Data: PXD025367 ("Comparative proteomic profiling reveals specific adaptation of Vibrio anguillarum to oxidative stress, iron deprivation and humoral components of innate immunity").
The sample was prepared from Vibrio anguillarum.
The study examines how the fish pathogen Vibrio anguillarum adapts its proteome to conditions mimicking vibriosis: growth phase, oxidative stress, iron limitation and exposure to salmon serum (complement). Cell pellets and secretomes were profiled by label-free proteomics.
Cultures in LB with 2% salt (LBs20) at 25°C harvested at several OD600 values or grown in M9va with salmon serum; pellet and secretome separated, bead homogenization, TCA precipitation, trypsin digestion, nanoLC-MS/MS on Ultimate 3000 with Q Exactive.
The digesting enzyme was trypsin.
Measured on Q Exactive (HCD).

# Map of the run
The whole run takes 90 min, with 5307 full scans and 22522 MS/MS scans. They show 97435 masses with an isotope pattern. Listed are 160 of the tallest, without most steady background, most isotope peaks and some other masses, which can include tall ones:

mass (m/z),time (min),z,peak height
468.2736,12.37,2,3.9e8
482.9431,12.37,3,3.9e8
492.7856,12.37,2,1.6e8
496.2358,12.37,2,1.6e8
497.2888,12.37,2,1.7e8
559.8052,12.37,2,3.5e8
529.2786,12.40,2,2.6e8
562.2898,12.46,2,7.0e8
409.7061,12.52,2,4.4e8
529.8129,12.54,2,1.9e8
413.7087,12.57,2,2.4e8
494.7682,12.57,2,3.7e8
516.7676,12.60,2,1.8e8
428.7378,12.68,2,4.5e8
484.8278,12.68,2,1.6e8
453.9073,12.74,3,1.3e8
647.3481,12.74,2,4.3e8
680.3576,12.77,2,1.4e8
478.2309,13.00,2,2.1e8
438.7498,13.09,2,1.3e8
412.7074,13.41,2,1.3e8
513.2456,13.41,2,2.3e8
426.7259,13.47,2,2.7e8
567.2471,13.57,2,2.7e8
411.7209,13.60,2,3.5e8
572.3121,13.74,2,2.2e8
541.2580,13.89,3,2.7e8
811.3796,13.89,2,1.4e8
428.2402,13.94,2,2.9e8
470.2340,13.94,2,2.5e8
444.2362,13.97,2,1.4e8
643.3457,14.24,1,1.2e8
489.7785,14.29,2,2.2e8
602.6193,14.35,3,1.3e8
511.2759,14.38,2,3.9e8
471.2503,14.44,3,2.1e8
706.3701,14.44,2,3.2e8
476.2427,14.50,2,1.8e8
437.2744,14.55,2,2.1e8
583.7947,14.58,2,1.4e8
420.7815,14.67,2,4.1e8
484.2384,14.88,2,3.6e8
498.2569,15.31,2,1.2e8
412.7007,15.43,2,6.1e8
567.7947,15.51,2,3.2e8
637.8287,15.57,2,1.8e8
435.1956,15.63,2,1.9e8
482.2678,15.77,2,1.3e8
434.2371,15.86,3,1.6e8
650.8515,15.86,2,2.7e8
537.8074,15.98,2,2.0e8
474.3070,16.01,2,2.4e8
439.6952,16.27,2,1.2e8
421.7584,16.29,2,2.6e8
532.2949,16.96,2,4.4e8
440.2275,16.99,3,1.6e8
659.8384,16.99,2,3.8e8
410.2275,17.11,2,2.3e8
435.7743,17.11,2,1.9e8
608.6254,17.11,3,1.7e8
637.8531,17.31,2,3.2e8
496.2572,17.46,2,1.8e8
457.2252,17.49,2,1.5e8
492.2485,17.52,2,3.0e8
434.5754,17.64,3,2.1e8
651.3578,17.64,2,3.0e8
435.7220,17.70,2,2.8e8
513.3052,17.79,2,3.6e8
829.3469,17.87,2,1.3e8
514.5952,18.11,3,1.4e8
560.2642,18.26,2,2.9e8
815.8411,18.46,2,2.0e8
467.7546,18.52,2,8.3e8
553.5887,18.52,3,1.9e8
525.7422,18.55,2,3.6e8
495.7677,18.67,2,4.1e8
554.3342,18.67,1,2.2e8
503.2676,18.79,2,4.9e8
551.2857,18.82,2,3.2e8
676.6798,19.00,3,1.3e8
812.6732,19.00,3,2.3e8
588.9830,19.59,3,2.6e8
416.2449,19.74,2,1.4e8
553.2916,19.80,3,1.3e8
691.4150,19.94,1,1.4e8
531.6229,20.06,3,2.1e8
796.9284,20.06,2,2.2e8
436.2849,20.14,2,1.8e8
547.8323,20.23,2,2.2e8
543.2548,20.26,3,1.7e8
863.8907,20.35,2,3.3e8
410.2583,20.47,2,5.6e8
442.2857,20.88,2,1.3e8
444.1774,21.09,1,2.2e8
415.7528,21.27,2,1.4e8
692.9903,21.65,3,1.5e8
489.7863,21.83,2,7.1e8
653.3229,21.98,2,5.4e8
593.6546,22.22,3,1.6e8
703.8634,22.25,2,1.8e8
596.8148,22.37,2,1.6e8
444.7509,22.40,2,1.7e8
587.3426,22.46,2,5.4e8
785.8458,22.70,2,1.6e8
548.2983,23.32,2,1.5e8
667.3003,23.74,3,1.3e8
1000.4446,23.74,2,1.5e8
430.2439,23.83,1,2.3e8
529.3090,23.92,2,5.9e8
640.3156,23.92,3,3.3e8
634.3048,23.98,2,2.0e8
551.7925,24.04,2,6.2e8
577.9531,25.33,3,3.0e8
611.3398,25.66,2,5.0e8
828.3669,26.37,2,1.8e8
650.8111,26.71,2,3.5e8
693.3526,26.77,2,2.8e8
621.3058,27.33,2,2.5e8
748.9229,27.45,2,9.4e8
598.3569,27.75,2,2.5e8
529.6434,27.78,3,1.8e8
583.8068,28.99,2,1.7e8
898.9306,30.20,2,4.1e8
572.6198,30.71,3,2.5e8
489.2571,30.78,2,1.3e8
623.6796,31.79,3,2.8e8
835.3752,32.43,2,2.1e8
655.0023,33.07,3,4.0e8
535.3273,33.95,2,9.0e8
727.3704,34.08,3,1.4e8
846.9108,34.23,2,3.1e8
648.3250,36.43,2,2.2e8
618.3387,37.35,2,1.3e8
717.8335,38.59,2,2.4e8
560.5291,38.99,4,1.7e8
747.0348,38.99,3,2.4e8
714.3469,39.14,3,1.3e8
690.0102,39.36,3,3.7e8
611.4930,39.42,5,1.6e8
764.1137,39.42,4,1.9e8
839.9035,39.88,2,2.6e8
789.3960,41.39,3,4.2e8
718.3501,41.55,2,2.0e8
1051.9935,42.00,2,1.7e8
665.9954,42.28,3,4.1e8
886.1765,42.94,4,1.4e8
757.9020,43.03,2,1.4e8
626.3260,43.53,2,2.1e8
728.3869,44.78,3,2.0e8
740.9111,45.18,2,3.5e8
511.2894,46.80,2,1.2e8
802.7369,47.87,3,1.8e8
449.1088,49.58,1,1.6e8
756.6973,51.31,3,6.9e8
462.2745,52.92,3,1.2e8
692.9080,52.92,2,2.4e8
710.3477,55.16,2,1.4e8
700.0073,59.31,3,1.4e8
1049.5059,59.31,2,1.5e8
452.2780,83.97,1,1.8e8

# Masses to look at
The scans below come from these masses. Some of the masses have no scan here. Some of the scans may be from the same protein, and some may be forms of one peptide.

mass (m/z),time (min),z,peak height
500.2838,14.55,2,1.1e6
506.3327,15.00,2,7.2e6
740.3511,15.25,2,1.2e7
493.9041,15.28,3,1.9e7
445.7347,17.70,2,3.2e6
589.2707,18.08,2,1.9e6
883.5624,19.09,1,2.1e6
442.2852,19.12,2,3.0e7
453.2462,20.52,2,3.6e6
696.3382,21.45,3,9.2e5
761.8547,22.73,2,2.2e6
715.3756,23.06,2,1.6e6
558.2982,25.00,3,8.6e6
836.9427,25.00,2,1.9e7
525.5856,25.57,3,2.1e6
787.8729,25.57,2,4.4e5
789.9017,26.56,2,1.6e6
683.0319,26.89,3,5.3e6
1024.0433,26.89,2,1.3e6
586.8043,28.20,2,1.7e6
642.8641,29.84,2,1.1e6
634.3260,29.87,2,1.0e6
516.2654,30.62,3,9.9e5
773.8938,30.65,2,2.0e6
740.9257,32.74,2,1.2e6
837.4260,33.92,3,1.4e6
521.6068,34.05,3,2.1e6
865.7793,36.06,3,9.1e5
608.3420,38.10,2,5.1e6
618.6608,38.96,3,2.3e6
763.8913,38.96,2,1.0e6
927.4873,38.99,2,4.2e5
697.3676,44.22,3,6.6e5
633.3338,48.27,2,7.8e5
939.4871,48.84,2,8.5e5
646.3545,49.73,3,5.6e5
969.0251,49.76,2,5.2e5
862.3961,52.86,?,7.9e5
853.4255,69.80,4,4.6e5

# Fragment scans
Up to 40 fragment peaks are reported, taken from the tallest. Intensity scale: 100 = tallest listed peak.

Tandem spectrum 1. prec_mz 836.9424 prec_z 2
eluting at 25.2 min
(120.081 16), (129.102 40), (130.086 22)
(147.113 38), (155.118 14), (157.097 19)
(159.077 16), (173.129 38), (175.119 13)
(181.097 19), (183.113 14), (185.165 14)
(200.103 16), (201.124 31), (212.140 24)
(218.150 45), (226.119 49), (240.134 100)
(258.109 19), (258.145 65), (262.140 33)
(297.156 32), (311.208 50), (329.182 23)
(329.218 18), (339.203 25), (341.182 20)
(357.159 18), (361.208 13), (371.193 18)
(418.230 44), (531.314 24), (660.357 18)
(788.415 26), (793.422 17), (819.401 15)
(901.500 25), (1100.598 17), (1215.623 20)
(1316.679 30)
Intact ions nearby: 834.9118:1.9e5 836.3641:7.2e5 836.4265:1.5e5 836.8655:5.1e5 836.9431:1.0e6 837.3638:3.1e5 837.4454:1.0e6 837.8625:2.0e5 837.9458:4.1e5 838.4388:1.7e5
Call: VGTVTDAQIQEIAEAK - near certain, 99%
From: Large ribosomal subunit protein uL11 (rplK, A0A191W0Y8)
Labelled peaks:
ion	m/z
y1	147.113
y2	218.150
y4	418.230
y5	531.314
y6	660.357
y7	788.415
y8	901.500
y10	1100.598
y11	1215.623
y12	1316.679
b2	157.097
b3	258.145
y1-NH3	130.086
y2-NH3	201.124
y3-H2O	329.182
b3-H2O	240.134
b4-H2O	339.203
a2	129.102
GT internal	159.077
AQ internal	200.103
QE internal	258.109
IQE internal	371.193

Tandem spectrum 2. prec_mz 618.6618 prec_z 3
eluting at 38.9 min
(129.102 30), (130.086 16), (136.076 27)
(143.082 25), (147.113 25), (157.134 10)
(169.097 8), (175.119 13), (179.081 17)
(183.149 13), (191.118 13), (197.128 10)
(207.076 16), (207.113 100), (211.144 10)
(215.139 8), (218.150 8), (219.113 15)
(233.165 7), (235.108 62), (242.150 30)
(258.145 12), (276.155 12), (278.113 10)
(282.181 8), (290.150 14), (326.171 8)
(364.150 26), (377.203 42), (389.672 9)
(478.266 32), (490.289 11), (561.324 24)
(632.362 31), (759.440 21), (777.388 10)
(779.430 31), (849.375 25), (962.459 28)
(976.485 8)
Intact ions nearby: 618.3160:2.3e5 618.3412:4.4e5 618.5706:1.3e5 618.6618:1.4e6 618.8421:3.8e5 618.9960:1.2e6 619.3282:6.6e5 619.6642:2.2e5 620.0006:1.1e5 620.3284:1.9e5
Call: LPLDHEEGAIFAAITEK - near certain, 99%
From: NAD(P)/FAD-dependent oxidoreductase (EAY07_02775, A0AAW4AVA5)
Labelled peaks:
ion	m/z
y1	147.113
y2	276.155
y3	377.203
y4	490.289
y5	561.324
y6	632.362
y7	779.430
b2	211.144
b9	962.459
y1-H2O	129.102
y1-NH3	130.086
y2-H2O	258.145
a2	183.149
GAI internal	242.150
FAA internal	290.150
PLD internal	326.171

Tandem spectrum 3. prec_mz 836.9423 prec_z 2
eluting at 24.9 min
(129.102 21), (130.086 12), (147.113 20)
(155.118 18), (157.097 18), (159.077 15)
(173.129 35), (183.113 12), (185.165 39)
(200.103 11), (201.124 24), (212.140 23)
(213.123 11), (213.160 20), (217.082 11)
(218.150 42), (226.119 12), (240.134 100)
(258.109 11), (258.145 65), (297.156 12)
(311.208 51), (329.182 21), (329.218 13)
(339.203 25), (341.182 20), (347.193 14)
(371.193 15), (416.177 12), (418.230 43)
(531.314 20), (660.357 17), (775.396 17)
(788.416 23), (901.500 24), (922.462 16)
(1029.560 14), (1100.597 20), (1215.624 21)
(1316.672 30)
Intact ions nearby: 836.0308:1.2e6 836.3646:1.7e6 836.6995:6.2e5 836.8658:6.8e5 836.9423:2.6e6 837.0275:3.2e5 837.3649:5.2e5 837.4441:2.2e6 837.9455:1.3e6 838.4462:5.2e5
Same precursor as scan 1 and at about the same time. The peaks in common include that scan's y4, y5, y6, y7, y8, y10, y11 and y12.
Call: VGTVTDAQIQEIAEAK - near certain, 99%
From: Large ribosomal subunit protein uL11 (rplK, A0A191W0Y8)
Labelled peaks:
ion	m/z
y1	147.113
y2	218.150
y3	347.193
y4	418.230
y5	531.314
y6	660.357
y7	788.416
y8	901.500
y9	1029.560
y10	1100.597
y11	1215.624
y12	1316.672
b2	157.097
b3	258.145
y1-NH3	130.086
y2-NH3	201.124
y3-H2O	329.182
b3-H2O	240.134
b4-H2O	339.203
a2	129.102
GT internal	159.077
AQ internal	200.103
TD internal	217.082
QE internal	258.109
IQE internal	371.193
TDAQ internal	416.177

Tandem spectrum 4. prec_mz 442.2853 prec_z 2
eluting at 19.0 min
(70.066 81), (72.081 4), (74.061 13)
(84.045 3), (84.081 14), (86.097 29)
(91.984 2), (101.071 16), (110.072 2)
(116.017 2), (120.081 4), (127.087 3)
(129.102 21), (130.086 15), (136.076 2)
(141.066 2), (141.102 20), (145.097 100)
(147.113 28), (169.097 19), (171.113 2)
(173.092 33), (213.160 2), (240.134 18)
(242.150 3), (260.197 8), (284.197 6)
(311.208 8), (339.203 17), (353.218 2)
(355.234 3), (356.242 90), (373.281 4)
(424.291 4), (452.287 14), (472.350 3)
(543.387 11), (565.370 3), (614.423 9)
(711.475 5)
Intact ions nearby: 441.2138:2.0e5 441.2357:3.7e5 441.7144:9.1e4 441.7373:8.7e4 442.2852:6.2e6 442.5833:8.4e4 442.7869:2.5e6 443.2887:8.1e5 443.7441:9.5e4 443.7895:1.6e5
Call: TAPAAVLLK - near certain, 99%
From: Large ribosomal subunit protein uL11 (rplK, A0A191W0Y8)
Labelled peaks:
ion	m/z
y1	147.113
y2	260.197
y3	373.281
y4	472.350
y5	543.387
y6	614.423
y7	711.475
y7++	356.242
b2	173.092
y1-H2O	129.102
y1-NH3	130.086
a1	74.061
a2	145.097
a3	242.150
AP-CO internal	141.102
AP internal	169.097
AV internal	171.113
VL internal	213.160
APA internal	240.134
AVL internal	284.197
PAAV internal	339.203
AAVL internal	355.234
PAAVL internal	452.287
PAAVLL internal	565.370
immonium P	70.066
immonium V	72.081
immonium K-NH3	84.081
immonium L/I	86.097

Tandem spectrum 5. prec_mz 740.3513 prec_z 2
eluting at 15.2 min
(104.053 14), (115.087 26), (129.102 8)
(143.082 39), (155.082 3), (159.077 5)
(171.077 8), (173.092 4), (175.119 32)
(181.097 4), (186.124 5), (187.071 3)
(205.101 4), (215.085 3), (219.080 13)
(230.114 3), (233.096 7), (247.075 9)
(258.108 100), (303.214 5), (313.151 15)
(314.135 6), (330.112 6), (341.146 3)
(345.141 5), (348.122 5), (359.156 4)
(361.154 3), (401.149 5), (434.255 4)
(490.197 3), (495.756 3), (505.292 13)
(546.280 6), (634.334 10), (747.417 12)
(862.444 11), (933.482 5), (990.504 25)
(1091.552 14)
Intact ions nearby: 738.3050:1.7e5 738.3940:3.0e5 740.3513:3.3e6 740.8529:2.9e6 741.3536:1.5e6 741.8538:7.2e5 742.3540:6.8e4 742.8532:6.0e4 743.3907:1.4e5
Call: AADMTGADIEAMKR - near certain, 99%
From: Large ribosomal subunit protein uL11 (rplK, A0A191W0Y8)
Labelled peaks:
ion	m/z
y1	175.119
y2	303.214
y3	434.255
y4	505.292
y5	634.334
y6	747.417
y7	862.444
y8	933.482
y9	990.504
y9++	495.756
y10	1091.552
y10++	546.280
b2	143.082
b3	258.108
b5	490.197
a2	115.087
a3	230.114
TG internal	159.077
AD internal	187.071
MT-CO internal	205.101
MT-H2O internal	215.085
DM-CO internal	219.080
MT internal	233.096
DM internal	247.075
DMT-H2O internal	330.112
TGAD internal	345.141
DMT internal	348.122
MTGA internal	361.154
immonium M	104.053

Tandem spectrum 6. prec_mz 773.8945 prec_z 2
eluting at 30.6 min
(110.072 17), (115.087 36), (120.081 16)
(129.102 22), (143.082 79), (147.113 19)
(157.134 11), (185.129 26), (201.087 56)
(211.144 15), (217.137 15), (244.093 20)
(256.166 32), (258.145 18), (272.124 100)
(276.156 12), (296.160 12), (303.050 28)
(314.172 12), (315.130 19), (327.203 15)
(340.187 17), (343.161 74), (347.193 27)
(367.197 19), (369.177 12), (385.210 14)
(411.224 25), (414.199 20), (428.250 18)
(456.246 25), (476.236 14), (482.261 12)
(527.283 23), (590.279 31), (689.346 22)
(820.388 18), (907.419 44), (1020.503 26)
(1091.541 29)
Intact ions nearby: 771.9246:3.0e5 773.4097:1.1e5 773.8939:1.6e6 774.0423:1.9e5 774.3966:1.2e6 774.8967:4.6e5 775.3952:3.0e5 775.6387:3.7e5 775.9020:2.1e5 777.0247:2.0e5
Call: AAEALALSMVNEAEK - near certain, 99%
From: NAD(P)/FAD-dependent oxidoreductase (EAY07_02775, A0AAW4AVA5)
Labelled peaks:
ion	m/z
y1	147.113
y2	276.156
y3	347.193
y4	476.236
y5	590.279
y6	689.346
y7	820.388
y8	907.419
y9	1020.503
y10	1091.541
b2	143.082
b3	272.124
b4	343.161
b5	456.246
b6	527.283
y1-H2O	129.102
y2-H2O	258.145
a2	115.087
a5	428.250
AL-CO internal	157.134
AL internal	185.129
AE internal	201.087
NE internal	244.093
ALA internal	256.166
EAL-H2O internal	296.160
EAL internal	314.172
NEA internal	315.130
AEAL internal	385.210
VNEA internal	414.199

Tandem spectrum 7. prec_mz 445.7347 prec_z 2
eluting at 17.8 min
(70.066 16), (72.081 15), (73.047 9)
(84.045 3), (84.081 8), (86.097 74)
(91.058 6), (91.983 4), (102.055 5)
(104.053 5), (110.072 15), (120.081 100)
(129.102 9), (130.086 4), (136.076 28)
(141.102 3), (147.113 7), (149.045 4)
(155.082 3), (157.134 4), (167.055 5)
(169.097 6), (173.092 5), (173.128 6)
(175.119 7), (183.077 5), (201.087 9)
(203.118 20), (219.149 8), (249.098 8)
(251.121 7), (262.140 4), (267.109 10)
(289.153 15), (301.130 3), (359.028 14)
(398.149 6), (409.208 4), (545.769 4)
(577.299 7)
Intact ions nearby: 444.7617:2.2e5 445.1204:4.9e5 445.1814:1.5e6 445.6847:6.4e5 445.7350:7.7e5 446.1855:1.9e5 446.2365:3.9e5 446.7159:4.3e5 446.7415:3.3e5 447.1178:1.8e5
Call: EAIPAFDK - near certain, 98%
From: NAD(P)/FAD-dependent oxidoreductase (EAY07_02775, A0AAW4AVA5)
Labelled peaks:
ion	m/z
y1	147.113
y2	262.140
y3	409.208
y5	577.299
y5++	289.153
b2	201.087
y1-H2O	129.102
y1-NH3	130.086
b2-H2O	183.077
a1	102.055
a2	173.092
PA-CO internal	141.102
PA internal	169.097
immonium P	70.066
immonium E-H2O	84.045
immonium K-NH3	84.081
immonium L/I	86.097
immonium F	120.081

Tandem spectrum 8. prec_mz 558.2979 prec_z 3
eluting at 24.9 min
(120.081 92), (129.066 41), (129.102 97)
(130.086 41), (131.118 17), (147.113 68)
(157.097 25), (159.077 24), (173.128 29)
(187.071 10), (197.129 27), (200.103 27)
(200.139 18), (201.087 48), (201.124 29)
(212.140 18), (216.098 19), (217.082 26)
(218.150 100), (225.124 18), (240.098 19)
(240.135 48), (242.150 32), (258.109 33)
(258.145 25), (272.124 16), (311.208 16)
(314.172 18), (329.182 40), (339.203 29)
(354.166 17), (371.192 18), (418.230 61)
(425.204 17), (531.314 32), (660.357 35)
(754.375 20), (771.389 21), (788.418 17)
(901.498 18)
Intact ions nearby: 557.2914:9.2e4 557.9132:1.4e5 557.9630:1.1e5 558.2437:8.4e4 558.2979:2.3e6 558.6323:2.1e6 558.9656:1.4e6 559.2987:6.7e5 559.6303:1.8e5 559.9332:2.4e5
Same neutral mass as scan 1, in a different charge state and at about the same time. The peaks in common include scan 1's b3, y1, y2, y4, y5, y6, y7 and y8.
Call: VGTVTDAQIQEIAEAK - near certain, 99%
From: Large ribosomal subunit protein uL11 (rplK, A0A191W0Y8)
Labelled peaks:
ion	m/z
y1	147.113
y2	218.150
y4	418.230
y5	531.314
y6	660.357
y7	788.418
y8	901.498
b2	157.097
b3	258.145
y1-NH3	130.086
y2-H2O	200.139
y2-NH3	201.124
y3-H2O	329.182
y7-NH3	771.389
b3-H2O	240.135
b4-H2O	339.203
b8-H2O	754.375
a2	129.102
GT internal	159.077
DA internal	187.071
AQ internal	200.103
AE internal	201.087
TD internal	217.082
QE-H2O internal	240.098
QI internal	242.150
QE internal	258.109
AEA internal	272.124
EIA internal	314.172
IQE internal	371.192

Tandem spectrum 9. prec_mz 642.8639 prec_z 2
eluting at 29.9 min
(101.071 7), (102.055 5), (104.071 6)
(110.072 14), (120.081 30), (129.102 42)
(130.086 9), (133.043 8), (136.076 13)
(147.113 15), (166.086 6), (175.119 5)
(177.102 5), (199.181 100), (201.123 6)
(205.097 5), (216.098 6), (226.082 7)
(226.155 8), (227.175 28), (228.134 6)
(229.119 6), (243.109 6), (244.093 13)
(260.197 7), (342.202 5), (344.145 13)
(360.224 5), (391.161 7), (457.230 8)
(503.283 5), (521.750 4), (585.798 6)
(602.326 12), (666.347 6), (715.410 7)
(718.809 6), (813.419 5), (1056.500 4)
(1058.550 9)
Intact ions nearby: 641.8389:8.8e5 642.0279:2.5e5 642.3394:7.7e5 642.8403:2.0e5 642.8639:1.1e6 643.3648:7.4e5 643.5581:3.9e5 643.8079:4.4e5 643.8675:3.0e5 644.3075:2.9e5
Call: LLDDLINQNVK - near certain, 99%
From: ATP-dependent zinc metalloprotease FtsH (ftsH, A0AAW4ADW0)
Labelled peaks:
ion	m/z
y1	147.113
y3	360.224
y5	602.326
y6	715.410
y9	1058.550
b2	227.175
b3	342.202
b4	457.230
y1-H2O	129.102
y1-NH3	130.086
a2	199.181
LD-CO internal	201.123
IN internal	228.134
LD internal	229.119
NQ internal	243.109
LDD internal	344.145
immonium Q	101.071
Further peaks fit a co-eluting peptide: ILNEFYNELK (2+, m/z 641.84): y2 260.197, y4 503.283, y5 666.347, y6 813.419, y8 1056.500

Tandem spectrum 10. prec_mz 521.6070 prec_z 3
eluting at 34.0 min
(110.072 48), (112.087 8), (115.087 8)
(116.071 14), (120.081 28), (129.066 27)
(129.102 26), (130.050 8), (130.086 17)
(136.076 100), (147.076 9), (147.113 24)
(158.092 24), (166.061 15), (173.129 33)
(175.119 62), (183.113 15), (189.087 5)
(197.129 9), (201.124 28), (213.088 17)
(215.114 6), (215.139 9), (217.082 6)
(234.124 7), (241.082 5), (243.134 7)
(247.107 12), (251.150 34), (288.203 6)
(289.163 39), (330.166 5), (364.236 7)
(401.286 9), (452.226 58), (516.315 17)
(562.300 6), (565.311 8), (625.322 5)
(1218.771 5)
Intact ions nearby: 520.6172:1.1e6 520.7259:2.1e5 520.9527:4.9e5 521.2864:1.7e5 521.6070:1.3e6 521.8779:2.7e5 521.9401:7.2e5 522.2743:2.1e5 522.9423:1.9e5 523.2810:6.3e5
Call: LHLESMISSLYGGR - very likely, 90%
From: ATP-dependent zinc metalloprotease FtsH (ftsH, A0AAW4ADW0)
Labelled peaks:
ion	m/z
y1	175.119
y3	289.163
y4	452.226
y5	565.311
b2	251.150
b3	364.236
y1-NH3	158.092
y2-NH3	215.114
b5-H2O	562.300
IS-CO internal	173.129
IS-H2O internal	183.113
ES-CO internal	189.087
IS internal	201.124
LE-CO internal	215.139
ES internal	217.082
LE internal	243.134
LES internal	330.166
immonium H	110.072
immonium R-NH3	112.087
immonium Y	136.076

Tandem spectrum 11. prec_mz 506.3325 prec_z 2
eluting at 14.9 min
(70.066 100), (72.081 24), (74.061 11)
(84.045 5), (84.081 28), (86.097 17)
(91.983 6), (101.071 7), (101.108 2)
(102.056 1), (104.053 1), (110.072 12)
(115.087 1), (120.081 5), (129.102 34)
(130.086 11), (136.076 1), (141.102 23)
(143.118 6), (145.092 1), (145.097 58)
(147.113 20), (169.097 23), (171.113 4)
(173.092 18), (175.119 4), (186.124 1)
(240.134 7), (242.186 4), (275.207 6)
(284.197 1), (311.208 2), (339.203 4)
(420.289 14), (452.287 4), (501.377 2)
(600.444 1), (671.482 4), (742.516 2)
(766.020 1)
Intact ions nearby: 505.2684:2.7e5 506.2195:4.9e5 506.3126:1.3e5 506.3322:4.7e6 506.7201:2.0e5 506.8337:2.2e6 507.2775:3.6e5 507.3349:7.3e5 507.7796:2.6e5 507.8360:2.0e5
Relative to scan 4, the neutral mass is about 128.09 Da heavier. Recurring here: that scan's b2 and y1. Shifted by that mass, divided by the ion's charge: that scan's y3 to 501.377 (y4 here), y4 to 600.444 (y5 here), y5 to 671.482 (y6 here), y6 to 742.516 (y7 here), y7++ to 420.289 (y8++ here).
Call: TAPAAVLLKK - near certain, 99%
From: Large ribosomal subunit protein uL11 (rplK, A0A191W0Y8)
Labelled peaks:
ion	m/z
y1	147.113
y2	275.207
y4	501.377
y5	600.444
y6	671.482
y7	742.516
y8++	420.289
b2	173.092
y1-H2O	129.102
y1-NH3	130.086
a1	74.061
a2	145.097
AP-CO internal	141.102
AV-CO internal	143.118
AP internal	169.097
AV internal	171.113
APA internal	240.134
LK internal	242.186
AVL internal	284.197
PAAV internal	339.203
PAAVL internal	452.287
immonium P	70.066
immonium V	72.081
immonium K-NH3	84.081
immonium L/I	86.097
immonium K	101.108

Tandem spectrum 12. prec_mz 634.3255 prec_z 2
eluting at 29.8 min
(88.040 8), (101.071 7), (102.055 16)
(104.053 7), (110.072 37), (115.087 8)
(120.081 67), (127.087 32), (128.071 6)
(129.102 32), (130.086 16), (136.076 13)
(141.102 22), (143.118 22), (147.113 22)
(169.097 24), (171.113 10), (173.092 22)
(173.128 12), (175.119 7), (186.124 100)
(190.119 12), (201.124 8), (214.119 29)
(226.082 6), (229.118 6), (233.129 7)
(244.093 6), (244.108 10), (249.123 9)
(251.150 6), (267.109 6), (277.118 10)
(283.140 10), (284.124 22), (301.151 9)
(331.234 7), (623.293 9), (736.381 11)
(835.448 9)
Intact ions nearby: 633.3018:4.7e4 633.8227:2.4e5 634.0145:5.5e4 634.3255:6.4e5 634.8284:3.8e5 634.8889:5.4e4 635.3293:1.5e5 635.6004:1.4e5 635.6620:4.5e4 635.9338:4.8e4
Call: NVSMVEFELAK at M+1 - near certain, 99%
From: ATP-dependent zinc metalloprotease FtsH (ftsH, A0AAW4ADW0)
Labelled peaks:
ion	m/z
y1	147.113
y3	331.234
y6	736.381
y7	835.448
b2	214.119
b3	301.151
y1-H2O	129.102
y1-NH3	130.086
y2-NH3	201.124
b3-H2O	283.140
b3-NH3	284.124
a2	186.124
VE internal	229.118
EF-CO internal	249.123
EF internal	277.118
immonium E	102.055
immonium M	104.053
immonium F	120.081

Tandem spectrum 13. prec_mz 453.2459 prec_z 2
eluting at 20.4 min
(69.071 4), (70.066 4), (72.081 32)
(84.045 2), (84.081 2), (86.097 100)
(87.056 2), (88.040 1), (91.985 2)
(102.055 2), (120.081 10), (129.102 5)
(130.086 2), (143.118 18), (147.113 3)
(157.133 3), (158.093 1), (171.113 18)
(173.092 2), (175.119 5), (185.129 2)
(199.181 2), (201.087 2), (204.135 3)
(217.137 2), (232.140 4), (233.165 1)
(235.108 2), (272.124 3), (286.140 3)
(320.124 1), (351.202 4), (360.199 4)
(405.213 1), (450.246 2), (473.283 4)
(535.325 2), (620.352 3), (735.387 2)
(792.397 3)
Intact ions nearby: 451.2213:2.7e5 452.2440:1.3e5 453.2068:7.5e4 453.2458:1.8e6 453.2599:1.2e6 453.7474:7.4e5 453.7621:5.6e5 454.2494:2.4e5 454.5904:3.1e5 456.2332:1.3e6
Call: IGDFLQGR - near certain, 99%
From: NAD(P)/FAD-dependent oxidoreductase (EAY07_02775, A0AAW4AVA5)
Labelled peaks:
ion	m/z
y1	175.119
y2	232.140
y3	360.199
y4	473.283
y5	620.352
y7	792.397
b2	171.113
b3	286.140
y1-NH3	158.093
a2	143.118
GDF internal	320.124
immonium Q-NH3	84.045
immonium L/I	86.097
immonium D	88.040
immonium F	120.081

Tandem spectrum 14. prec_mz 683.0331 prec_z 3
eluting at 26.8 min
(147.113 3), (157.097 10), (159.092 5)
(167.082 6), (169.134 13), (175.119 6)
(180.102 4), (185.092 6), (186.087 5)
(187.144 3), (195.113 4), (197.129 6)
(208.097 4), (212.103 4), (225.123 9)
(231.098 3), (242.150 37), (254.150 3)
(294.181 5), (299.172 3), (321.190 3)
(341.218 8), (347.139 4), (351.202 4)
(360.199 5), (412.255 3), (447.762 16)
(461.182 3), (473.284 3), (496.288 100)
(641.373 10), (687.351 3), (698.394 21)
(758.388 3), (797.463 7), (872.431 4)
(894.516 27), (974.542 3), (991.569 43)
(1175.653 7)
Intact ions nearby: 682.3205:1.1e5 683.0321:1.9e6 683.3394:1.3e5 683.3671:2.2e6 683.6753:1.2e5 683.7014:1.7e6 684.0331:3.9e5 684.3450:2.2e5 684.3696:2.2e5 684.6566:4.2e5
Call: LQVASGMANPSPPVGPALGQR - near certain, 99%
From: Large ribosomal subunit protein uL11 (rplK, A0A191W0Y8)
Labelled peaks:
ion	m/z
y1	175.119
y3	360.199
y4	473.284
y6	641.373
y6++	321.190
y7	698.394
y8	797.463
y9	894.516
y9++	447.762
y10	991.569
y10++	496.288
y12	1175.653
b2	242.150
b3	341.218
b4	412.255
b7	687.351
b8	758.388
b9	872.431
y10-NH3	974.542
b2-NH3	225.123
VG internal	157.097
PS-H2O internal	167.082
PV-CO internal	169.134
PS internal	185.092
AN internal	186.087
PP internal	195.113
PV internal	197.129
NP internal	212.103
PVG internal	254.150
PPV internal	294.181
QVA internal	299.172
ASGM internal	347.139
PPVG internal	351.202

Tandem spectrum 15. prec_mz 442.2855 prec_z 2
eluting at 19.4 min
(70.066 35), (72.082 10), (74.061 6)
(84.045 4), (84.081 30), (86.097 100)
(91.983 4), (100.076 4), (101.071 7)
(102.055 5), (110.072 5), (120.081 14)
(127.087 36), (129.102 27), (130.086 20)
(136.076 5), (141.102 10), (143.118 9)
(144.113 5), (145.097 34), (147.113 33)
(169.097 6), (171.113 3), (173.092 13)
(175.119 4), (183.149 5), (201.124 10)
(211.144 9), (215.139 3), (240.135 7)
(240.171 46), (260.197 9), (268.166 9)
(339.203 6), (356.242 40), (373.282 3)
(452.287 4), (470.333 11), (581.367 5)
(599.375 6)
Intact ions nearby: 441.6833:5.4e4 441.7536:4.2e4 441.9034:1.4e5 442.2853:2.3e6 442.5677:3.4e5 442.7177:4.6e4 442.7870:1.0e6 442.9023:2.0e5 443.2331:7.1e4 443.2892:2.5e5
The same precursor as scan 4 and at about the same time. The peaks in common include that scan's b2, y1, y2, y3 and y7++.
Call: TAPAAVLLK - near certain, 98%
From: Large ribosomal subunit protein uL11 (rplK, A0A191W0Y8)
Labelled peaks:
ion	m/z
y1	147.113
y2	260.197
y3	373.282
y7++	356.242
b2	173.092
y1-H2O	129.102
y1-NH3	130.086
a1	74.061
a2	145.097
AP-CO internal	141.102
AV-CO internal	143.118
AP internal	169.097
AV internal	171.113
APA internal	240.135
PAAV internal	339.203
PAAVL internal	452.287
immonium P	70.066
immonium V	72.082
immonium K-NH3	84.081
immonium L/I	86.097

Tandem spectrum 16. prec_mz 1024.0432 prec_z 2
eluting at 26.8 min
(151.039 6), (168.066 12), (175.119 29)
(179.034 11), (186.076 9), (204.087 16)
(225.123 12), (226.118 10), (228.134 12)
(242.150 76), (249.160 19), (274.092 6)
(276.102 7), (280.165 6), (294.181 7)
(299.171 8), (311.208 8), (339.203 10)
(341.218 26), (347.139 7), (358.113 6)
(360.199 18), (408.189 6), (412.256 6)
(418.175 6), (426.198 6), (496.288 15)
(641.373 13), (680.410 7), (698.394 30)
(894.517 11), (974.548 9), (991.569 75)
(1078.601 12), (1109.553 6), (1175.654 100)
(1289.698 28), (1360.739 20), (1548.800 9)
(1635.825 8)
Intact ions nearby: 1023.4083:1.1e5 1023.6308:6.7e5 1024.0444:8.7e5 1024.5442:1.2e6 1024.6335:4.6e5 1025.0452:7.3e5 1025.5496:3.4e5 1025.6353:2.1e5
The same neutral mass as scan 14, at another charge and at about the same time. Recurring here: that scan's y1, y3, y6, y7, y9, y10, y10++ and y12.
Call: LQVASGMANPSPPVGPALGQR - near certain, 99%
From: Large ribosomal subunit protein uL11 (rplK, A0A191W0Y8)
Labelled peaks:
ion	m/z
y1	175.119
y3	360.199
y6	641.373
y7	698.394
y9	894.517
y10	991.569
y10++	496.288
y11	1078.601
y12	1175.654
y13	1289.698
y14	1360.739
y16	1548.800
y17	1635.825
b2	242.150
b3	341.218
b4	412.256
y10-NH3	974.548
b2-NH3	225.123
GPA internal	226.118
QV internal	228.134
SGM internal	276.102
PPV internal	294.181
QVA internal	299.171
GPAL internal	339.203
ASGM internal	347.139

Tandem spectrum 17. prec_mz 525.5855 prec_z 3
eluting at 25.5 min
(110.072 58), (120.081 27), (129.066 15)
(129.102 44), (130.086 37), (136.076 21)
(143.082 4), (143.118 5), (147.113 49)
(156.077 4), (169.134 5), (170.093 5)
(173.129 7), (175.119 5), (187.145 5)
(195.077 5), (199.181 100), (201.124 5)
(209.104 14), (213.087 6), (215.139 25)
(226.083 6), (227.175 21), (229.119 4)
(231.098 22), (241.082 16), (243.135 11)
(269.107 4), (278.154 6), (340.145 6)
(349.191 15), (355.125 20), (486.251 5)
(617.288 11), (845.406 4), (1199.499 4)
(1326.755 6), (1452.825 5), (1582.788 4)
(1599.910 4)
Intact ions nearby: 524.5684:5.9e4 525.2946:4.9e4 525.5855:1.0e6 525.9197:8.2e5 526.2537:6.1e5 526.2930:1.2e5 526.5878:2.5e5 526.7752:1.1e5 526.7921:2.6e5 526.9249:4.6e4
Call: ILEENMDIMHAMK - near certain, 99%
From: ATP-dependent zinc metalloprotease FtsH (ftsH, A0AAW4ADW0)
Labelled peaks:
ion	m/z
y1	147.113
y2	278.154
y3	349.191
y4	486.251
y5	617.288
y7	845.406
b2	227.175
y1-H2O	129.102
y1-NH3	130.086
a2	199.181
DI-CO internal	201.124
HA internal	209.104
LE-CO internal	215.139
DI internal	229.119
LE internal	243.135
MH internal	269.107
MHA internal	340.145
immonium H	110.072

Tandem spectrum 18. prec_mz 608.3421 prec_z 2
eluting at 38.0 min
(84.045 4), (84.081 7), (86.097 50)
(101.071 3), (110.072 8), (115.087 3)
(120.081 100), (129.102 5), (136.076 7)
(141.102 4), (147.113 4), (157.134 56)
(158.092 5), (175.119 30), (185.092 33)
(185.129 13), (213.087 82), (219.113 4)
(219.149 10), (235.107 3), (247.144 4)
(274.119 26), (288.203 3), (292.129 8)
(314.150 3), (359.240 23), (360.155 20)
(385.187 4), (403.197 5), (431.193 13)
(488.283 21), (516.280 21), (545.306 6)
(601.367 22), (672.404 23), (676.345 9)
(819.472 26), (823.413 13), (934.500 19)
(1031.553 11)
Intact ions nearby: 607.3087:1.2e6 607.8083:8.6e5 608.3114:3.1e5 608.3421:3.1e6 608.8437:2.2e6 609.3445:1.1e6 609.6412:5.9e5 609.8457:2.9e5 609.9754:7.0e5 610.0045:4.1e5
Call: ALPDFAIEAIR - near certain, 99%
From: NAD(P)/FAD-dependent oxidoreductase (EAY07_02775, A0AAW4AVA5)
Labelled peaks:
ion	m/z
y1	175.119
y2	288.203
y3	359.240
y4	488.283
y5	601.367
y6	672.404
y7	819.472
y8	934.500
y9	1031.553
y9++	516.280
b2	185.129
y1-NH3	158.092
a2	157.134
PD-CO internal	185.092
PD internal	213.087
FA internal	219.113
PDF internal	360.155
PDFA internal	431.193
immonium E-H2O	84.045
immonium L/I	86.097
immonium F	120.081

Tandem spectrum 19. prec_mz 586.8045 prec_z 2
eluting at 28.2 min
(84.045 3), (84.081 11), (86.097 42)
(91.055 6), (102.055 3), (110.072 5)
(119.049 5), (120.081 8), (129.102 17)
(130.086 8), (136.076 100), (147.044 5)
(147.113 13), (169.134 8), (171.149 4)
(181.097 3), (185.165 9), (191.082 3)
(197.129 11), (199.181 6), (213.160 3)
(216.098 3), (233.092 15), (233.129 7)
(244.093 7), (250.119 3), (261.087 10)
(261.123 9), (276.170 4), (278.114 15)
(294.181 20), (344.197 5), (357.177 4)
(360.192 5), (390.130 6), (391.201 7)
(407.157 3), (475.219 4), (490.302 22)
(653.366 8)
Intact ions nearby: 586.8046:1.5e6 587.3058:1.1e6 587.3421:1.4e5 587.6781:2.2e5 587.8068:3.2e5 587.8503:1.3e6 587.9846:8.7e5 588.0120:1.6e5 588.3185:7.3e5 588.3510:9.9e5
Call: YNELYPVFK - near certain, 99%
From: Redoxin domain-containing protein (ERJ77_08765, A0AAW4BC63)
Labelled peaks:
ion	m/z
y1	147.113
y2	294.181
y4	490.302
y5	653.366
b2	278.114
b3	407.157
y1-H2O	129.102
y1-NH3	130.086
y2-H2O	276.170
b2-NH3	261.087
b3-NH3	390.130
a2	250.119
PV-CO internal	169.134
PV internal	197.129
NE-CO internal	216.098
YP-CO internal	233.129
NE internal	244.093
YP internal	261.123
PVF internal	344.197
NEL internal	357.177
YPV internal	360.192
immonium E-H2O	84.045
immonium K-NH3	84.081
immonium L/I	86.097
immonium E	102.055
immonium F	120.081
immonium Y	136.076

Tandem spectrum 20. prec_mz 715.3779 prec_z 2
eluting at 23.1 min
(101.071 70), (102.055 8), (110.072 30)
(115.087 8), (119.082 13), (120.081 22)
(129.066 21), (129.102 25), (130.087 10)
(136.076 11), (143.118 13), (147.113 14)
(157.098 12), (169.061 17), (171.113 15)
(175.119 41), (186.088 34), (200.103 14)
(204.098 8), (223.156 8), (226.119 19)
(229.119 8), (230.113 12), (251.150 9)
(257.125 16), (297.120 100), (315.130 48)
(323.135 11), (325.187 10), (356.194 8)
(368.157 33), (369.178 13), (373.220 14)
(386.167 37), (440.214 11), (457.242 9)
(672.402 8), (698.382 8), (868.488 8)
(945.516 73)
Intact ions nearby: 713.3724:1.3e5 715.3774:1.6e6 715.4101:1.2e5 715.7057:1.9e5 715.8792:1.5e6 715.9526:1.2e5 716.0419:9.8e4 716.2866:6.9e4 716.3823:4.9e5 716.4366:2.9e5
Call: EGQAVPQVTFPTR - very likely, 90%
From: Redoxin domain-containing protein (ERJ77_08765, A0AAW4BC63)
Labelled peaks:
ion	m/z
y1	175.119
y3	373.220
y8	945.516
b3	315.130
b4	386.167
y3-NH3	356.194
b2-H2O	169.061
b3-H2O	297.120
b4-H2O	368.157
a1	102.055
AV-CO internal	143.118
AV internal	171.113
GQ internal	186.088
QA internal	200.103
PQ internal	226.119
GQA internal	257.125
VPQ internal	325.187
immonium Q	101.071
immonium F	120.081

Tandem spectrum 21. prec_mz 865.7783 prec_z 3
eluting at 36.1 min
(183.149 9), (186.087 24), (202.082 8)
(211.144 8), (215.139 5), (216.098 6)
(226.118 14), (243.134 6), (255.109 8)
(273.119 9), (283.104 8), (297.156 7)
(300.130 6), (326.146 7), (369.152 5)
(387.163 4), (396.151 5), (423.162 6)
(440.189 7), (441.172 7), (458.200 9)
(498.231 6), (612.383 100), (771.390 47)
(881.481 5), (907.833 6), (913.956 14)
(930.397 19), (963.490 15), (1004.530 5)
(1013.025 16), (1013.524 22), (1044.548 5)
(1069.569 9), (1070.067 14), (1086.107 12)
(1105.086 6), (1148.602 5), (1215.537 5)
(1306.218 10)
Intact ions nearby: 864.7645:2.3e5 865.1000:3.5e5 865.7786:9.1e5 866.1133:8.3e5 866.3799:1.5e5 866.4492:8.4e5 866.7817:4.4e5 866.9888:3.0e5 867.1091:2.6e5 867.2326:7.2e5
Call: NANSAIVVGIDPERDYPGDPLAGVR - very likely, 90%
From: NAD(P)/FAD-dependent oxidoreductase (EAY07_02775, A0AAW4AVA5)
Labelled peaks:
ion	m/z
y6	612.383
y9	881.481
y10	1044.548
y14++	771.390
y17++	913.956
y18++	963.490
y19++	1013.025
y20++	1069.569
y21++	1105.086
y22++	1148.602
b2	186.087
b3	300.130
b4	387.163
b5	458.200
b3-NH3	283.104
b4-H2O	369.152
b5-H2O	440.189
b5-NH3	441.172
PL-CO internal	183.149
NS internal	202.082
PL internal	211.144
ANS-H2O internal	255.109
ANS internal	273.119
DPER internal	498.231
y19++ isotope	1013.524
y20++ isotope	1070.067

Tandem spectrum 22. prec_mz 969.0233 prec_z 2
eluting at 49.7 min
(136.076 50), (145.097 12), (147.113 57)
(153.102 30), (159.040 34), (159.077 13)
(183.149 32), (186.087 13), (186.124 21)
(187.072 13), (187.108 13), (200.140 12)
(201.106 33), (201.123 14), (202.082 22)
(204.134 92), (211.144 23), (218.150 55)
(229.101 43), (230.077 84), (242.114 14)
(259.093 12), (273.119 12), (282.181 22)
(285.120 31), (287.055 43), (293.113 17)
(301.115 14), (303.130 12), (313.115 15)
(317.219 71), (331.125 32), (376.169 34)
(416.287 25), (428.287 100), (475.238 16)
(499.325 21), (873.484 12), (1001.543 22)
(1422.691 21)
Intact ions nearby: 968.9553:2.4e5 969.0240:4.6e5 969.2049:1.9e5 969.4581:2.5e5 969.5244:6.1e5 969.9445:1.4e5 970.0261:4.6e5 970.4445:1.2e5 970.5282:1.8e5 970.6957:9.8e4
Call: [Gln->pyro-Glu]-QLLIDHGLQYEEVVLGK - very likely, 90%
From: Redoxin domain-containing protein (ERJ77_08765, A0AAW4BC63)
Labelled peaks:
ion	m/z
y1	147.113
y2	204.134
y3	317.219
y4	416.287
b8	873.484
b9	1001.543
b12	1422.691
y2-H2O	186.124
y2-NH3	187.108
immonium Y	136.076

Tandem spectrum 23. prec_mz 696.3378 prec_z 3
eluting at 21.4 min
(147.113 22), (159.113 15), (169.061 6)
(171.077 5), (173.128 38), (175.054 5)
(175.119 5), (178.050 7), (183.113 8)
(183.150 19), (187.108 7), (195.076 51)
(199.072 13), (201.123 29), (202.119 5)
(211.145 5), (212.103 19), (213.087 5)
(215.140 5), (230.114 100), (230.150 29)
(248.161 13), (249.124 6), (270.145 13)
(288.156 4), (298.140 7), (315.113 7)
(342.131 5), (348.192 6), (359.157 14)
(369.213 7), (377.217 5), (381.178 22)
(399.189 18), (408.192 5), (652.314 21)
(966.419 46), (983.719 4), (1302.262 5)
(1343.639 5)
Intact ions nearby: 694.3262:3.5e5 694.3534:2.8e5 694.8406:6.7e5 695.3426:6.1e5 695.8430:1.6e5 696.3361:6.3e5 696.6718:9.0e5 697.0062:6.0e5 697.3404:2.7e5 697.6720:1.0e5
Call: TQESVTVFTKPGC[Carbamidomethyl]PFC[Carbamidomethyl]TK - very likely, 90%
From: Redoxin domain-containing protein (ERJ77_08765, A0AAW4BC63)
Labelled peaks:
ion	m/z
y1	147.113
y2	248.161
y3	408.192
y5	652.314
y8	966.419
b2	230.114
b3	359.157
y2-H2O	230.150
b2-H2O	212.103
b2-NH3	213.087
b3-NH3	342.131
a2	202.119
SV-CO internal	159.113
VT-CO internal	173.128
VT-H2O internal	183.113
SV internal	187.108
VT internal	201.123
FT internal	249.124
SVT-H2O internal	270.145
SVT internal	288.156
PGC[Carbamidomethyl] internal	315.113
TVF internal	348.192
FTK internal	377.217

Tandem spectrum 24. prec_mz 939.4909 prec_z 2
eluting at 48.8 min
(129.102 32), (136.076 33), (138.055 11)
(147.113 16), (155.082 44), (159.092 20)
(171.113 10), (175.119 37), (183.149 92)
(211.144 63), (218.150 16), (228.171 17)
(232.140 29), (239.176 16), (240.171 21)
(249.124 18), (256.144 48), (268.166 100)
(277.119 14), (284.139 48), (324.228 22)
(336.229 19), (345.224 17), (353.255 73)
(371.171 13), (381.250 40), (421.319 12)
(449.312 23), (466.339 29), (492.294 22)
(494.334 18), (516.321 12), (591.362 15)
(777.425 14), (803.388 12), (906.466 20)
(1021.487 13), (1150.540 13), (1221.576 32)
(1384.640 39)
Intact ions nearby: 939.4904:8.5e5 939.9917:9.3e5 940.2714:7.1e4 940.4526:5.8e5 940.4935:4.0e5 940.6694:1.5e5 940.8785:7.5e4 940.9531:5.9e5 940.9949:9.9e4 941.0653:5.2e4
Call: LGPLLYAEDEGEVFLGR - near certain, 99%
From: ATP-dependent zinc metalloprotease FtsH (ftsH, A0AAW4ADW0)
Labelled peaks:
ion	m/z
y1	175.119
y2	232.140
y3	345.224
y4	492.294
y5	591.362
y7	777.425
y8	906.466
y9	1021.487
y10	1150.540
y11	1221.576
y12	1384.640
b2	171.113
b3	268.166
b4	381.250
b5	494.334
a3	240.171
a4	353.255
a5	466.339
GP internal	155.082
PL-CO internal	183.149
PL internal	211.144
PLL internal	324.228
immonium Y	136.076

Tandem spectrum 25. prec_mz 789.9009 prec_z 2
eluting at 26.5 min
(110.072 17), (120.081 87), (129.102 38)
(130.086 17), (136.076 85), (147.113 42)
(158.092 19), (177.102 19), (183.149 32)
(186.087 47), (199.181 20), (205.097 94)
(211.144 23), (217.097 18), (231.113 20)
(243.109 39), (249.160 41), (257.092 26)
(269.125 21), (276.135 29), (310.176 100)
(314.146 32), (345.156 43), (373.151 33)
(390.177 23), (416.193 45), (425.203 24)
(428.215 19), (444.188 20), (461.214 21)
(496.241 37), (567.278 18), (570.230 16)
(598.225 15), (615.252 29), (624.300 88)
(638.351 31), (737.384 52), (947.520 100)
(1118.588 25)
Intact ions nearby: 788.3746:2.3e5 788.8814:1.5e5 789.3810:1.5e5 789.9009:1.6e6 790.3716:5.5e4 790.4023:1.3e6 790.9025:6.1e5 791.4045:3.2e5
Call: FGANAGNPILGAADYK - near certain, 99%
From: NAD(P)/FAD-dependent oxidoreductase (EAY07_02775, A0AAW4AVA5)
Labelled peaks:
ion	m/z
y1	147.113
y2	310.176
y3	425.203
y4	496.241
y5	567.278
y6	624.300
y7	737.384
y9	947.520
y11	1118.588
b2	205.097
b3	276.135
b4	390.177
b5	461.214
y1-H2O	129.102
y1-NH3	130.086
b4-NH3	373.151
b5-NH3	444.188
b7-NH3	615.252
a2	177.102
AN-CO internal	158.092
PI-CO internal	183.149
AN internal	186.087
PI internal	211.144
GAN internal	243.109
GNP internal	269.125
GANA internal	314.146
immonium F	120.081
immonium Y	136.076

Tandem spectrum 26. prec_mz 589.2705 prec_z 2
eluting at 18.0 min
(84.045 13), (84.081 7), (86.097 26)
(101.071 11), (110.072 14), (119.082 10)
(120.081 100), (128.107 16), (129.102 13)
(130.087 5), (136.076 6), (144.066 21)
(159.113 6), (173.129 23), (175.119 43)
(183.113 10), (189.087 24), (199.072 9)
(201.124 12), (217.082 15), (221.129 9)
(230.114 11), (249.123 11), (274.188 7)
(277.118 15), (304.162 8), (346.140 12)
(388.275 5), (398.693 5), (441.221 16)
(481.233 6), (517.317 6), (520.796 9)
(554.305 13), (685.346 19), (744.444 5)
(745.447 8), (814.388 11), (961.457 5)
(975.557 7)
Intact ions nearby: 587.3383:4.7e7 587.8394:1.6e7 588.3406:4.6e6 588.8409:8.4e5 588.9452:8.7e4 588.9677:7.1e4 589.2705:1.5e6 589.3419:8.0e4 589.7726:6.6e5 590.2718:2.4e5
Call: DTFEMLHER - near certain, 99%
From: NAD(P)/FAD-dependent oxidoreductase (EAY07_02775, A0AAW4AVA5)
Labelled peaks:
ion	m/z
y1	175.119
y2	304.162
y3	441.221
y4	554.305
y5	685.346
y6	814.388
y7	961.457
y7++	481.233
b2	217.082
y6-H2O++	398.693
b2-H2O	199.072
b3-H2O	346.140
a2	189.087
TF-CO internal	221.129
TF internal	249.123
FE internal	277.118
immonium E-H2O	84.045
immonium L/I	86.097
immonium H	110.072
immonium F	120.081

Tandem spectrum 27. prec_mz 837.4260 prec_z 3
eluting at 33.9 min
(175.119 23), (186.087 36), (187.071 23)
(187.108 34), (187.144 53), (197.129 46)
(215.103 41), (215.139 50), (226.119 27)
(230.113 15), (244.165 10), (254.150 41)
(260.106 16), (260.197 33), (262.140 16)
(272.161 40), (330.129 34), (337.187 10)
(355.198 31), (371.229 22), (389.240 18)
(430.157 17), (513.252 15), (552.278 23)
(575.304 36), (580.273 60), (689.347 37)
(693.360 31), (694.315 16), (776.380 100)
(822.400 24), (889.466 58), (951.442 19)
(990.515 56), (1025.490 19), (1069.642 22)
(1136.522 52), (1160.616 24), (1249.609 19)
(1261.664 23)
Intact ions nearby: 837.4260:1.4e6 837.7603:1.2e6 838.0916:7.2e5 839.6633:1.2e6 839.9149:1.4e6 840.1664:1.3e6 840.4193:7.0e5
Call: VDDIHIEEGQITGLTLSNGEEIK - near certain, 99%
From: NAD(P)/FAD-dependent oxidoreductase (EAY07_02775, A0AAW4AVA5)
Labelled peaks:
ion	m/z
y2	260.197
y3	389.240
y5	575.304
y6	689.347
y7	776.380
y8	889.466
y9	990.515
y11	1160.616
y12	1261.664
b2	215.103
b3	330.129
b5	580.273
b6	693.360
b7	822.400
b8	951.442
b10	1136.522
b11	1249.609
y3-H2O	371.229
a2	187.108
a5	552.278
GQ internal	186.087
EG internal	187.071
IT-CO internal	187.144
IT-H2O internal	197.129
IT internal	215.139
ITG-H2O internal	254.150
ITG internal	272.161
NGEE internal	430.157

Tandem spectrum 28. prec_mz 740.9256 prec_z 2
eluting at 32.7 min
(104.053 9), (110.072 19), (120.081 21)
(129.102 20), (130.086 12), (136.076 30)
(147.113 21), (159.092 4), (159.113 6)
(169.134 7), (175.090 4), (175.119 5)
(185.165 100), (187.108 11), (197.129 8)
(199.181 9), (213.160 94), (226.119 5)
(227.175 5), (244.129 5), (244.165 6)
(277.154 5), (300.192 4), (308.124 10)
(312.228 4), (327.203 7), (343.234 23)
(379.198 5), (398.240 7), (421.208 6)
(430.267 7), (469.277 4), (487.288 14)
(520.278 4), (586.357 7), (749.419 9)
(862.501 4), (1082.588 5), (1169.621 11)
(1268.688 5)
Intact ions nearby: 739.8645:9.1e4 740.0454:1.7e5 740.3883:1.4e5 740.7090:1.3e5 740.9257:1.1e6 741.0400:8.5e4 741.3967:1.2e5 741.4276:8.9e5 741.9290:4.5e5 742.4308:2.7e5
Call: VLVSGYLYVGSPVK - near certain, 99%
From: Gamma carbonic anhydrase family protein (EAY07_14335, A0A1Y0NXV5)
Labelled peaks:
ion	m/z
y1	147.113
y3	343.234
y4	430.267
y5	487.288
y6	586.357
y7	749.419
y8	862.501
y10	1082.588
y11	1169.621
y12	1268.688
b2	213.160
b3	312.228
y1-H2O	129.102
y1-NH3	130.086
y5-H2O	469.277
a2	185.165
VS-CO internal	159.113
PV-CO internal	169.134
VS internal	187.108
PV internal	197.129
VSG-H2O internal	226.119
VSG internal	244.129
YL internal	277.154
LVS internal	300.192
SGY internal	308.124
SGYL internal	421.208
immonium Y	136.076

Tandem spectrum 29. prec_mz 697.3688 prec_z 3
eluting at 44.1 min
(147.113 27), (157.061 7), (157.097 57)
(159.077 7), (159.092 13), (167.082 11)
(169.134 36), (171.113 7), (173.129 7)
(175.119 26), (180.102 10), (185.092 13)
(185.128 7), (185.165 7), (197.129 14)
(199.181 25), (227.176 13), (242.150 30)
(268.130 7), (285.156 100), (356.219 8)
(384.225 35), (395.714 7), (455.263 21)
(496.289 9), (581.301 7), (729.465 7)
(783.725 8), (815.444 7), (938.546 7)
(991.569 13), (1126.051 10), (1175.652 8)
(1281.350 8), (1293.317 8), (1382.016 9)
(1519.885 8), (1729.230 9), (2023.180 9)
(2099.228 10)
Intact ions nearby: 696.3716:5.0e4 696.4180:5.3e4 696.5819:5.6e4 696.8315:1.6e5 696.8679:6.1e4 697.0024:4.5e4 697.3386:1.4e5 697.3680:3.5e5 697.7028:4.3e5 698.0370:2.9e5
Call: [Carbamyl]-LQVASGMANPSPPVGPALGQR - toss-up, 40%; alternatively other - toss-up, 60%
From: Large ribosomal subunit protein uL11 (rplK, A0A191W0Y8), if the peptide is right
Labelled peaks:
ion	m/z
y1	175.119
y10	991.569
y10++	496.289
y12	1175.652
b1	157.097
b2	285.156
b3	384.225
b4	455.263
b2-NH3	268.130
b6-H2O	581.301
AS internal	159.077
PS-H2O internal	167.082
PV-CO internal	169.134
VA internal	171.113
PS internal	185.092
AL internal	185.128
PV internal	197.129
ALG internal	242.150

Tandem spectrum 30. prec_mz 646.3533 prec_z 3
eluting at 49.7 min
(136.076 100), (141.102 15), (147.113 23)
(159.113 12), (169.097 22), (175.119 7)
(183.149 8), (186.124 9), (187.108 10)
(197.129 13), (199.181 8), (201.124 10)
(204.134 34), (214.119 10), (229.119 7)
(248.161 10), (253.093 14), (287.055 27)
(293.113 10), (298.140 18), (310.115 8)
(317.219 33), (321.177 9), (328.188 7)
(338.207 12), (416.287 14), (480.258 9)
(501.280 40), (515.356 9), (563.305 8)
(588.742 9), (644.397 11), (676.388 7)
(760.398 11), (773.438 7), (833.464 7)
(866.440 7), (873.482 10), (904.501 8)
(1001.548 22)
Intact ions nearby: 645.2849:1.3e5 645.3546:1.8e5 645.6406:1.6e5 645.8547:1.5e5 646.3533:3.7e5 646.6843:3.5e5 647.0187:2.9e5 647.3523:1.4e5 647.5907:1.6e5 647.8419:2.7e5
Same neutral mass as scan 22, at another charge and at about the same time. The peaks in common include scan 22's b8, b9, y1, y2, y3 and y4.
Call: [Gln->pyro-Glu]-QLLIDHGLQYEEVVLGK - near certain, 99%
From: Redoxin domain-containing protein (ERJ77_08765, A0AAW4BC63)
Labelled peaks:
ion	m/z
y1	147.113
y2	204.134
y3	317.219
y3++	159.113
y4	416.287
y5	515.356
y6	644.397
y7	773.438
b3	338.207
b7	760.398
b8	873.482
b9	1001.548
b9++	501.280
y2-H2O	186.124
y2-NH3	187.108
y16-H2O++	904.501
b3-NH3	321.177
a2	197.129
ID-CO internal	201.124
ID internal	229.119
DH internal	253.093
YE internal	293.113
DHG internal	310.115
EVV internal	328.188
immonium Y	136.076

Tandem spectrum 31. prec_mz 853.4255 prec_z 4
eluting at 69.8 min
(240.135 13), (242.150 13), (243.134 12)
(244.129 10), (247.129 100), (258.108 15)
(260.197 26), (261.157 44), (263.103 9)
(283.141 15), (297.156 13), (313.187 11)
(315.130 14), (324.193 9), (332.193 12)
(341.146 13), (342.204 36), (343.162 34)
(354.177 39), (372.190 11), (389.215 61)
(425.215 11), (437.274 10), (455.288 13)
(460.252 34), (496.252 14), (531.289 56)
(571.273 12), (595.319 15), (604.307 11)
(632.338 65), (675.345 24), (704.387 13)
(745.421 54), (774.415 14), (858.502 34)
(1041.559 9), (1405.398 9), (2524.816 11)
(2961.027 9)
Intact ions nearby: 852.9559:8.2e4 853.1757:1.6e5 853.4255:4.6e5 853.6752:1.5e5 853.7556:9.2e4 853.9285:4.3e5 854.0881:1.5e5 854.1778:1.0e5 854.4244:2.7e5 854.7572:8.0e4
Call: none found

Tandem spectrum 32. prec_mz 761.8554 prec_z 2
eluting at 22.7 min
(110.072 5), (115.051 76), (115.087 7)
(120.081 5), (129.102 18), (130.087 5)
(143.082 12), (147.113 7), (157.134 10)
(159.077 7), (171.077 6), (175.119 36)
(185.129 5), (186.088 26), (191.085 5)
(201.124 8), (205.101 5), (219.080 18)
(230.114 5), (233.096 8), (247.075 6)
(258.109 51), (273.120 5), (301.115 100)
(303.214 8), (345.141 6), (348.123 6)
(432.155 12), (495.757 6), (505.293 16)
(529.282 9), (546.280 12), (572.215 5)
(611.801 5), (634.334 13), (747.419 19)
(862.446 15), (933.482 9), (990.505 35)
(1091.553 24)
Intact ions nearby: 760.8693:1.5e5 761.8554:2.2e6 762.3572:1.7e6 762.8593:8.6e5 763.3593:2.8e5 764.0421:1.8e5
Against scan 5, the neutral mass is about 43.01 Da heavier. The peaks in common include scan 5's y5, y6, y7, y8, y9, y9++, y10 and y10++. Shifted by that mass: scan 5's b2 to 186.088, b3 to 301.115.
Call: [Carbamyl]-AADMTGADIEAMKR - very likely, 85%; alternatively other - long shot, 15%
From: Large ribosomal subunit protein uL11 (rplK, A0A191W0Y8)
Labelled peaks:
ion	m/z
y1	175.119
y2	303.214
y4	505.293
y5	634.334
y6	747.419
y7	862.446
y8	933.482
y9	990.505
y9++	495.757
y10	1091.553
y10++	546.280
y11++	611.801
b1	115.051
b2	186.088
b3	301.115
b4	432.155
b6-H2O	572.215
a3	273.120
TG internal	159.077
MT-CO internal	205.101
DM-CO internal	219.080
TGA internal	230.114
MT internal	233.096
DM internal	247.075
TGAD internal	345.141
DMT internal	348.123

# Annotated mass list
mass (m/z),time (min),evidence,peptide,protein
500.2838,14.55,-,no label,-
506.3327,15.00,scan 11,TAPAAVLLKK,rplK
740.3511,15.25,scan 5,AADMTGADIEAMKR,rplK
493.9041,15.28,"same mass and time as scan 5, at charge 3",AADMTGADIEAMKR,rplK
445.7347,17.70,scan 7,EAIPAFDK,NAD(P)/FAD-dependent oxidoreductase (A0AAW4AVA5)
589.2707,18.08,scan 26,DTFEMLHER,NAD(P)/FAD-dependent oxidoreductase (A0AAW4AVA5)
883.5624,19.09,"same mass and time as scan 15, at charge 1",TAPAAVLLK,rplK
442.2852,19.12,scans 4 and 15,TAPAAVLLK,rplK
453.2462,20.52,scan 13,IGDFLQGR,NAD(P)/FAD-dependent oxidoreductase (A0AAW4AVA5)
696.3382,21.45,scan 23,TQESVTVFTKPGC[Carbamidomethyl]PFC[Carbamidomethyl]TK,Redoxin domain-containing protein (A0AAW4BC63)
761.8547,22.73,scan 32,[Carbamyl]-AADMTGADIEAMKR,rplK
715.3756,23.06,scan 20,EGQAVPQVTFPTR,Redoxin domain-containing protein (A0AAW4BC63)
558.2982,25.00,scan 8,VGTVTDAQIQEIAEAK,rplK
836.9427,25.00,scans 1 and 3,VGTVTDAQIQEIAEAK,rplK
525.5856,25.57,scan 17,ILEENMDIMHAMK,ftsH
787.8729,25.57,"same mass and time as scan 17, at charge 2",ILEENMDIMHAMK,ftsH
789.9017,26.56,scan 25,FGANAGNPILGAADYK,NAD(P)/FAD-dependent oxidoreductase (A0AAW4AVA5)
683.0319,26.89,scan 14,LQVASGMANPSPPVGPALGQR,rplK
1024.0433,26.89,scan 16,LQVASGMANPSPPVGPALGQR,rplK
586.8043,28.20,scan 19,YNELYPVFK,Redoxin domain-containing protein (A0AAW4BC63)
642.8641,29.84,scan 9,LLDDLINQNVK,ftsH
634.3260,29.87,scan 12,NVSMVEFELAK at M+1,ftsH
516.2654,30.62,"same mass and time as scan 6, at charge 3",AAEALALSMVNEAEK,NAD(P)/FAD-dependent oxidoreductase (A0AAW4AVA5)
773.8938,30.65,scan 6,AAEALALSMVNEAEK,NAD(P)/FAD-dependent oxidoreductase (A0AAW4AVA5)
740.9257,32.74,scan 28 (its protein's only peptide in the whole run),VLVSGYLYVGSPVK,Gamma carbonic anhydrase family protein (A0A1Y0NXV5) (rests on one peptide)
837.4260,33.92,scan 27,VDDIHIEEGQITGLTLSNGEEIK,NAD(P)/FAD-dependent oxidoreductase (A0AAW4AVA5)
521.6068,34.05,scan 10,LHLESMISSLYGGR,ftsH
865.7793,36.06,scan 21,NANSAIVVGIDPERDYPGDPLAGVR,NAD(P)/FAD-dependent oxidoreductase (A0AAW4AVA5)
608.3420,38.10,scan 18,ALPDFAIEAIR,NAD(P)/FAD-dependent oxidoreductase (A0AAW4AVA5)
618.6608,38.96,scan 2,LPLDHEEGAIFAAITEK,NAD(P)/FAD-dependent oxidoreductase (A0AAW4AVA5)
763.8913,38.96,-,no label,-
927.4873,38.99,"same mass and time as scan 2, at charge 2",LPLDHEEGAIFAAITEK,NAD(P)/FAD-dependent oxidoreductase (A0AAW4AVA5)
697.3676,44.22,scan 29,[Carbamyl]-LQVASGMANPSPPVGPALGQR (only a guess),"rplK, if the peptide is right"
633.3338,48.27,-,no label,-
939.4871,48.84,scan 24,LGPLLYAEDEGEVFLGR,ftsH
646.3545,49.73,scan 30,[Gln->pyro-Glu]-QLLIDHGLQYEEVVLGK,Redoxin domain-containing protein (A0AAW4BC63)
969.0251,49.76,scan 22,[Gln->pyro-Glu]-QLLIDHGLQYEEVVLGK,Redoxin domain-containing protein (A0AAW4BC63)
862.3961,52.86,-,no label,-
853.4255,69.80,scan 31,no label,-

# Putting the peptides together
- Scans 1, 3, 4, 5, 8, 11, 14, 15, 16 and 32: 5 peptides of Large ribosomal subunit protein uL11 (rplK, A0A191W0Y8). These scans cover residues 11-31, 73-82 and 98-127 of its 142 residues. Scan 29 may belong here too.
- Scans 2, 6, 7, 13, 18, 21, 25, 26 and 27: 9 peptides of NAD(P)/FAD-dependent oxidoreductase (EAY07_02775, A0AAW4AVA5). These scans cover residues 9-25, 232-254, 268-276, 303-318, 364-388, 412-419, 443-461 and 523-537 of its 539 residues.
- Scans 9, 10, 12, 17 and 24: 5 peptides of ATP-dependent zinc metalloprotease FtsH (ftsH, A0AAW4ADW0). These scans cover residues 81-91, 383-393, 464-477, 517-533 and 567-579 of its 649 residues.
- Scans 19, 20, 22, 23 and 30: 4 peptides of Redoxin domain-containing protein (ERJ77_08765, A0AAW4BC63). These scans cover residues 6-18, 58-66, 169-186 and 189-205 of its 242 residues.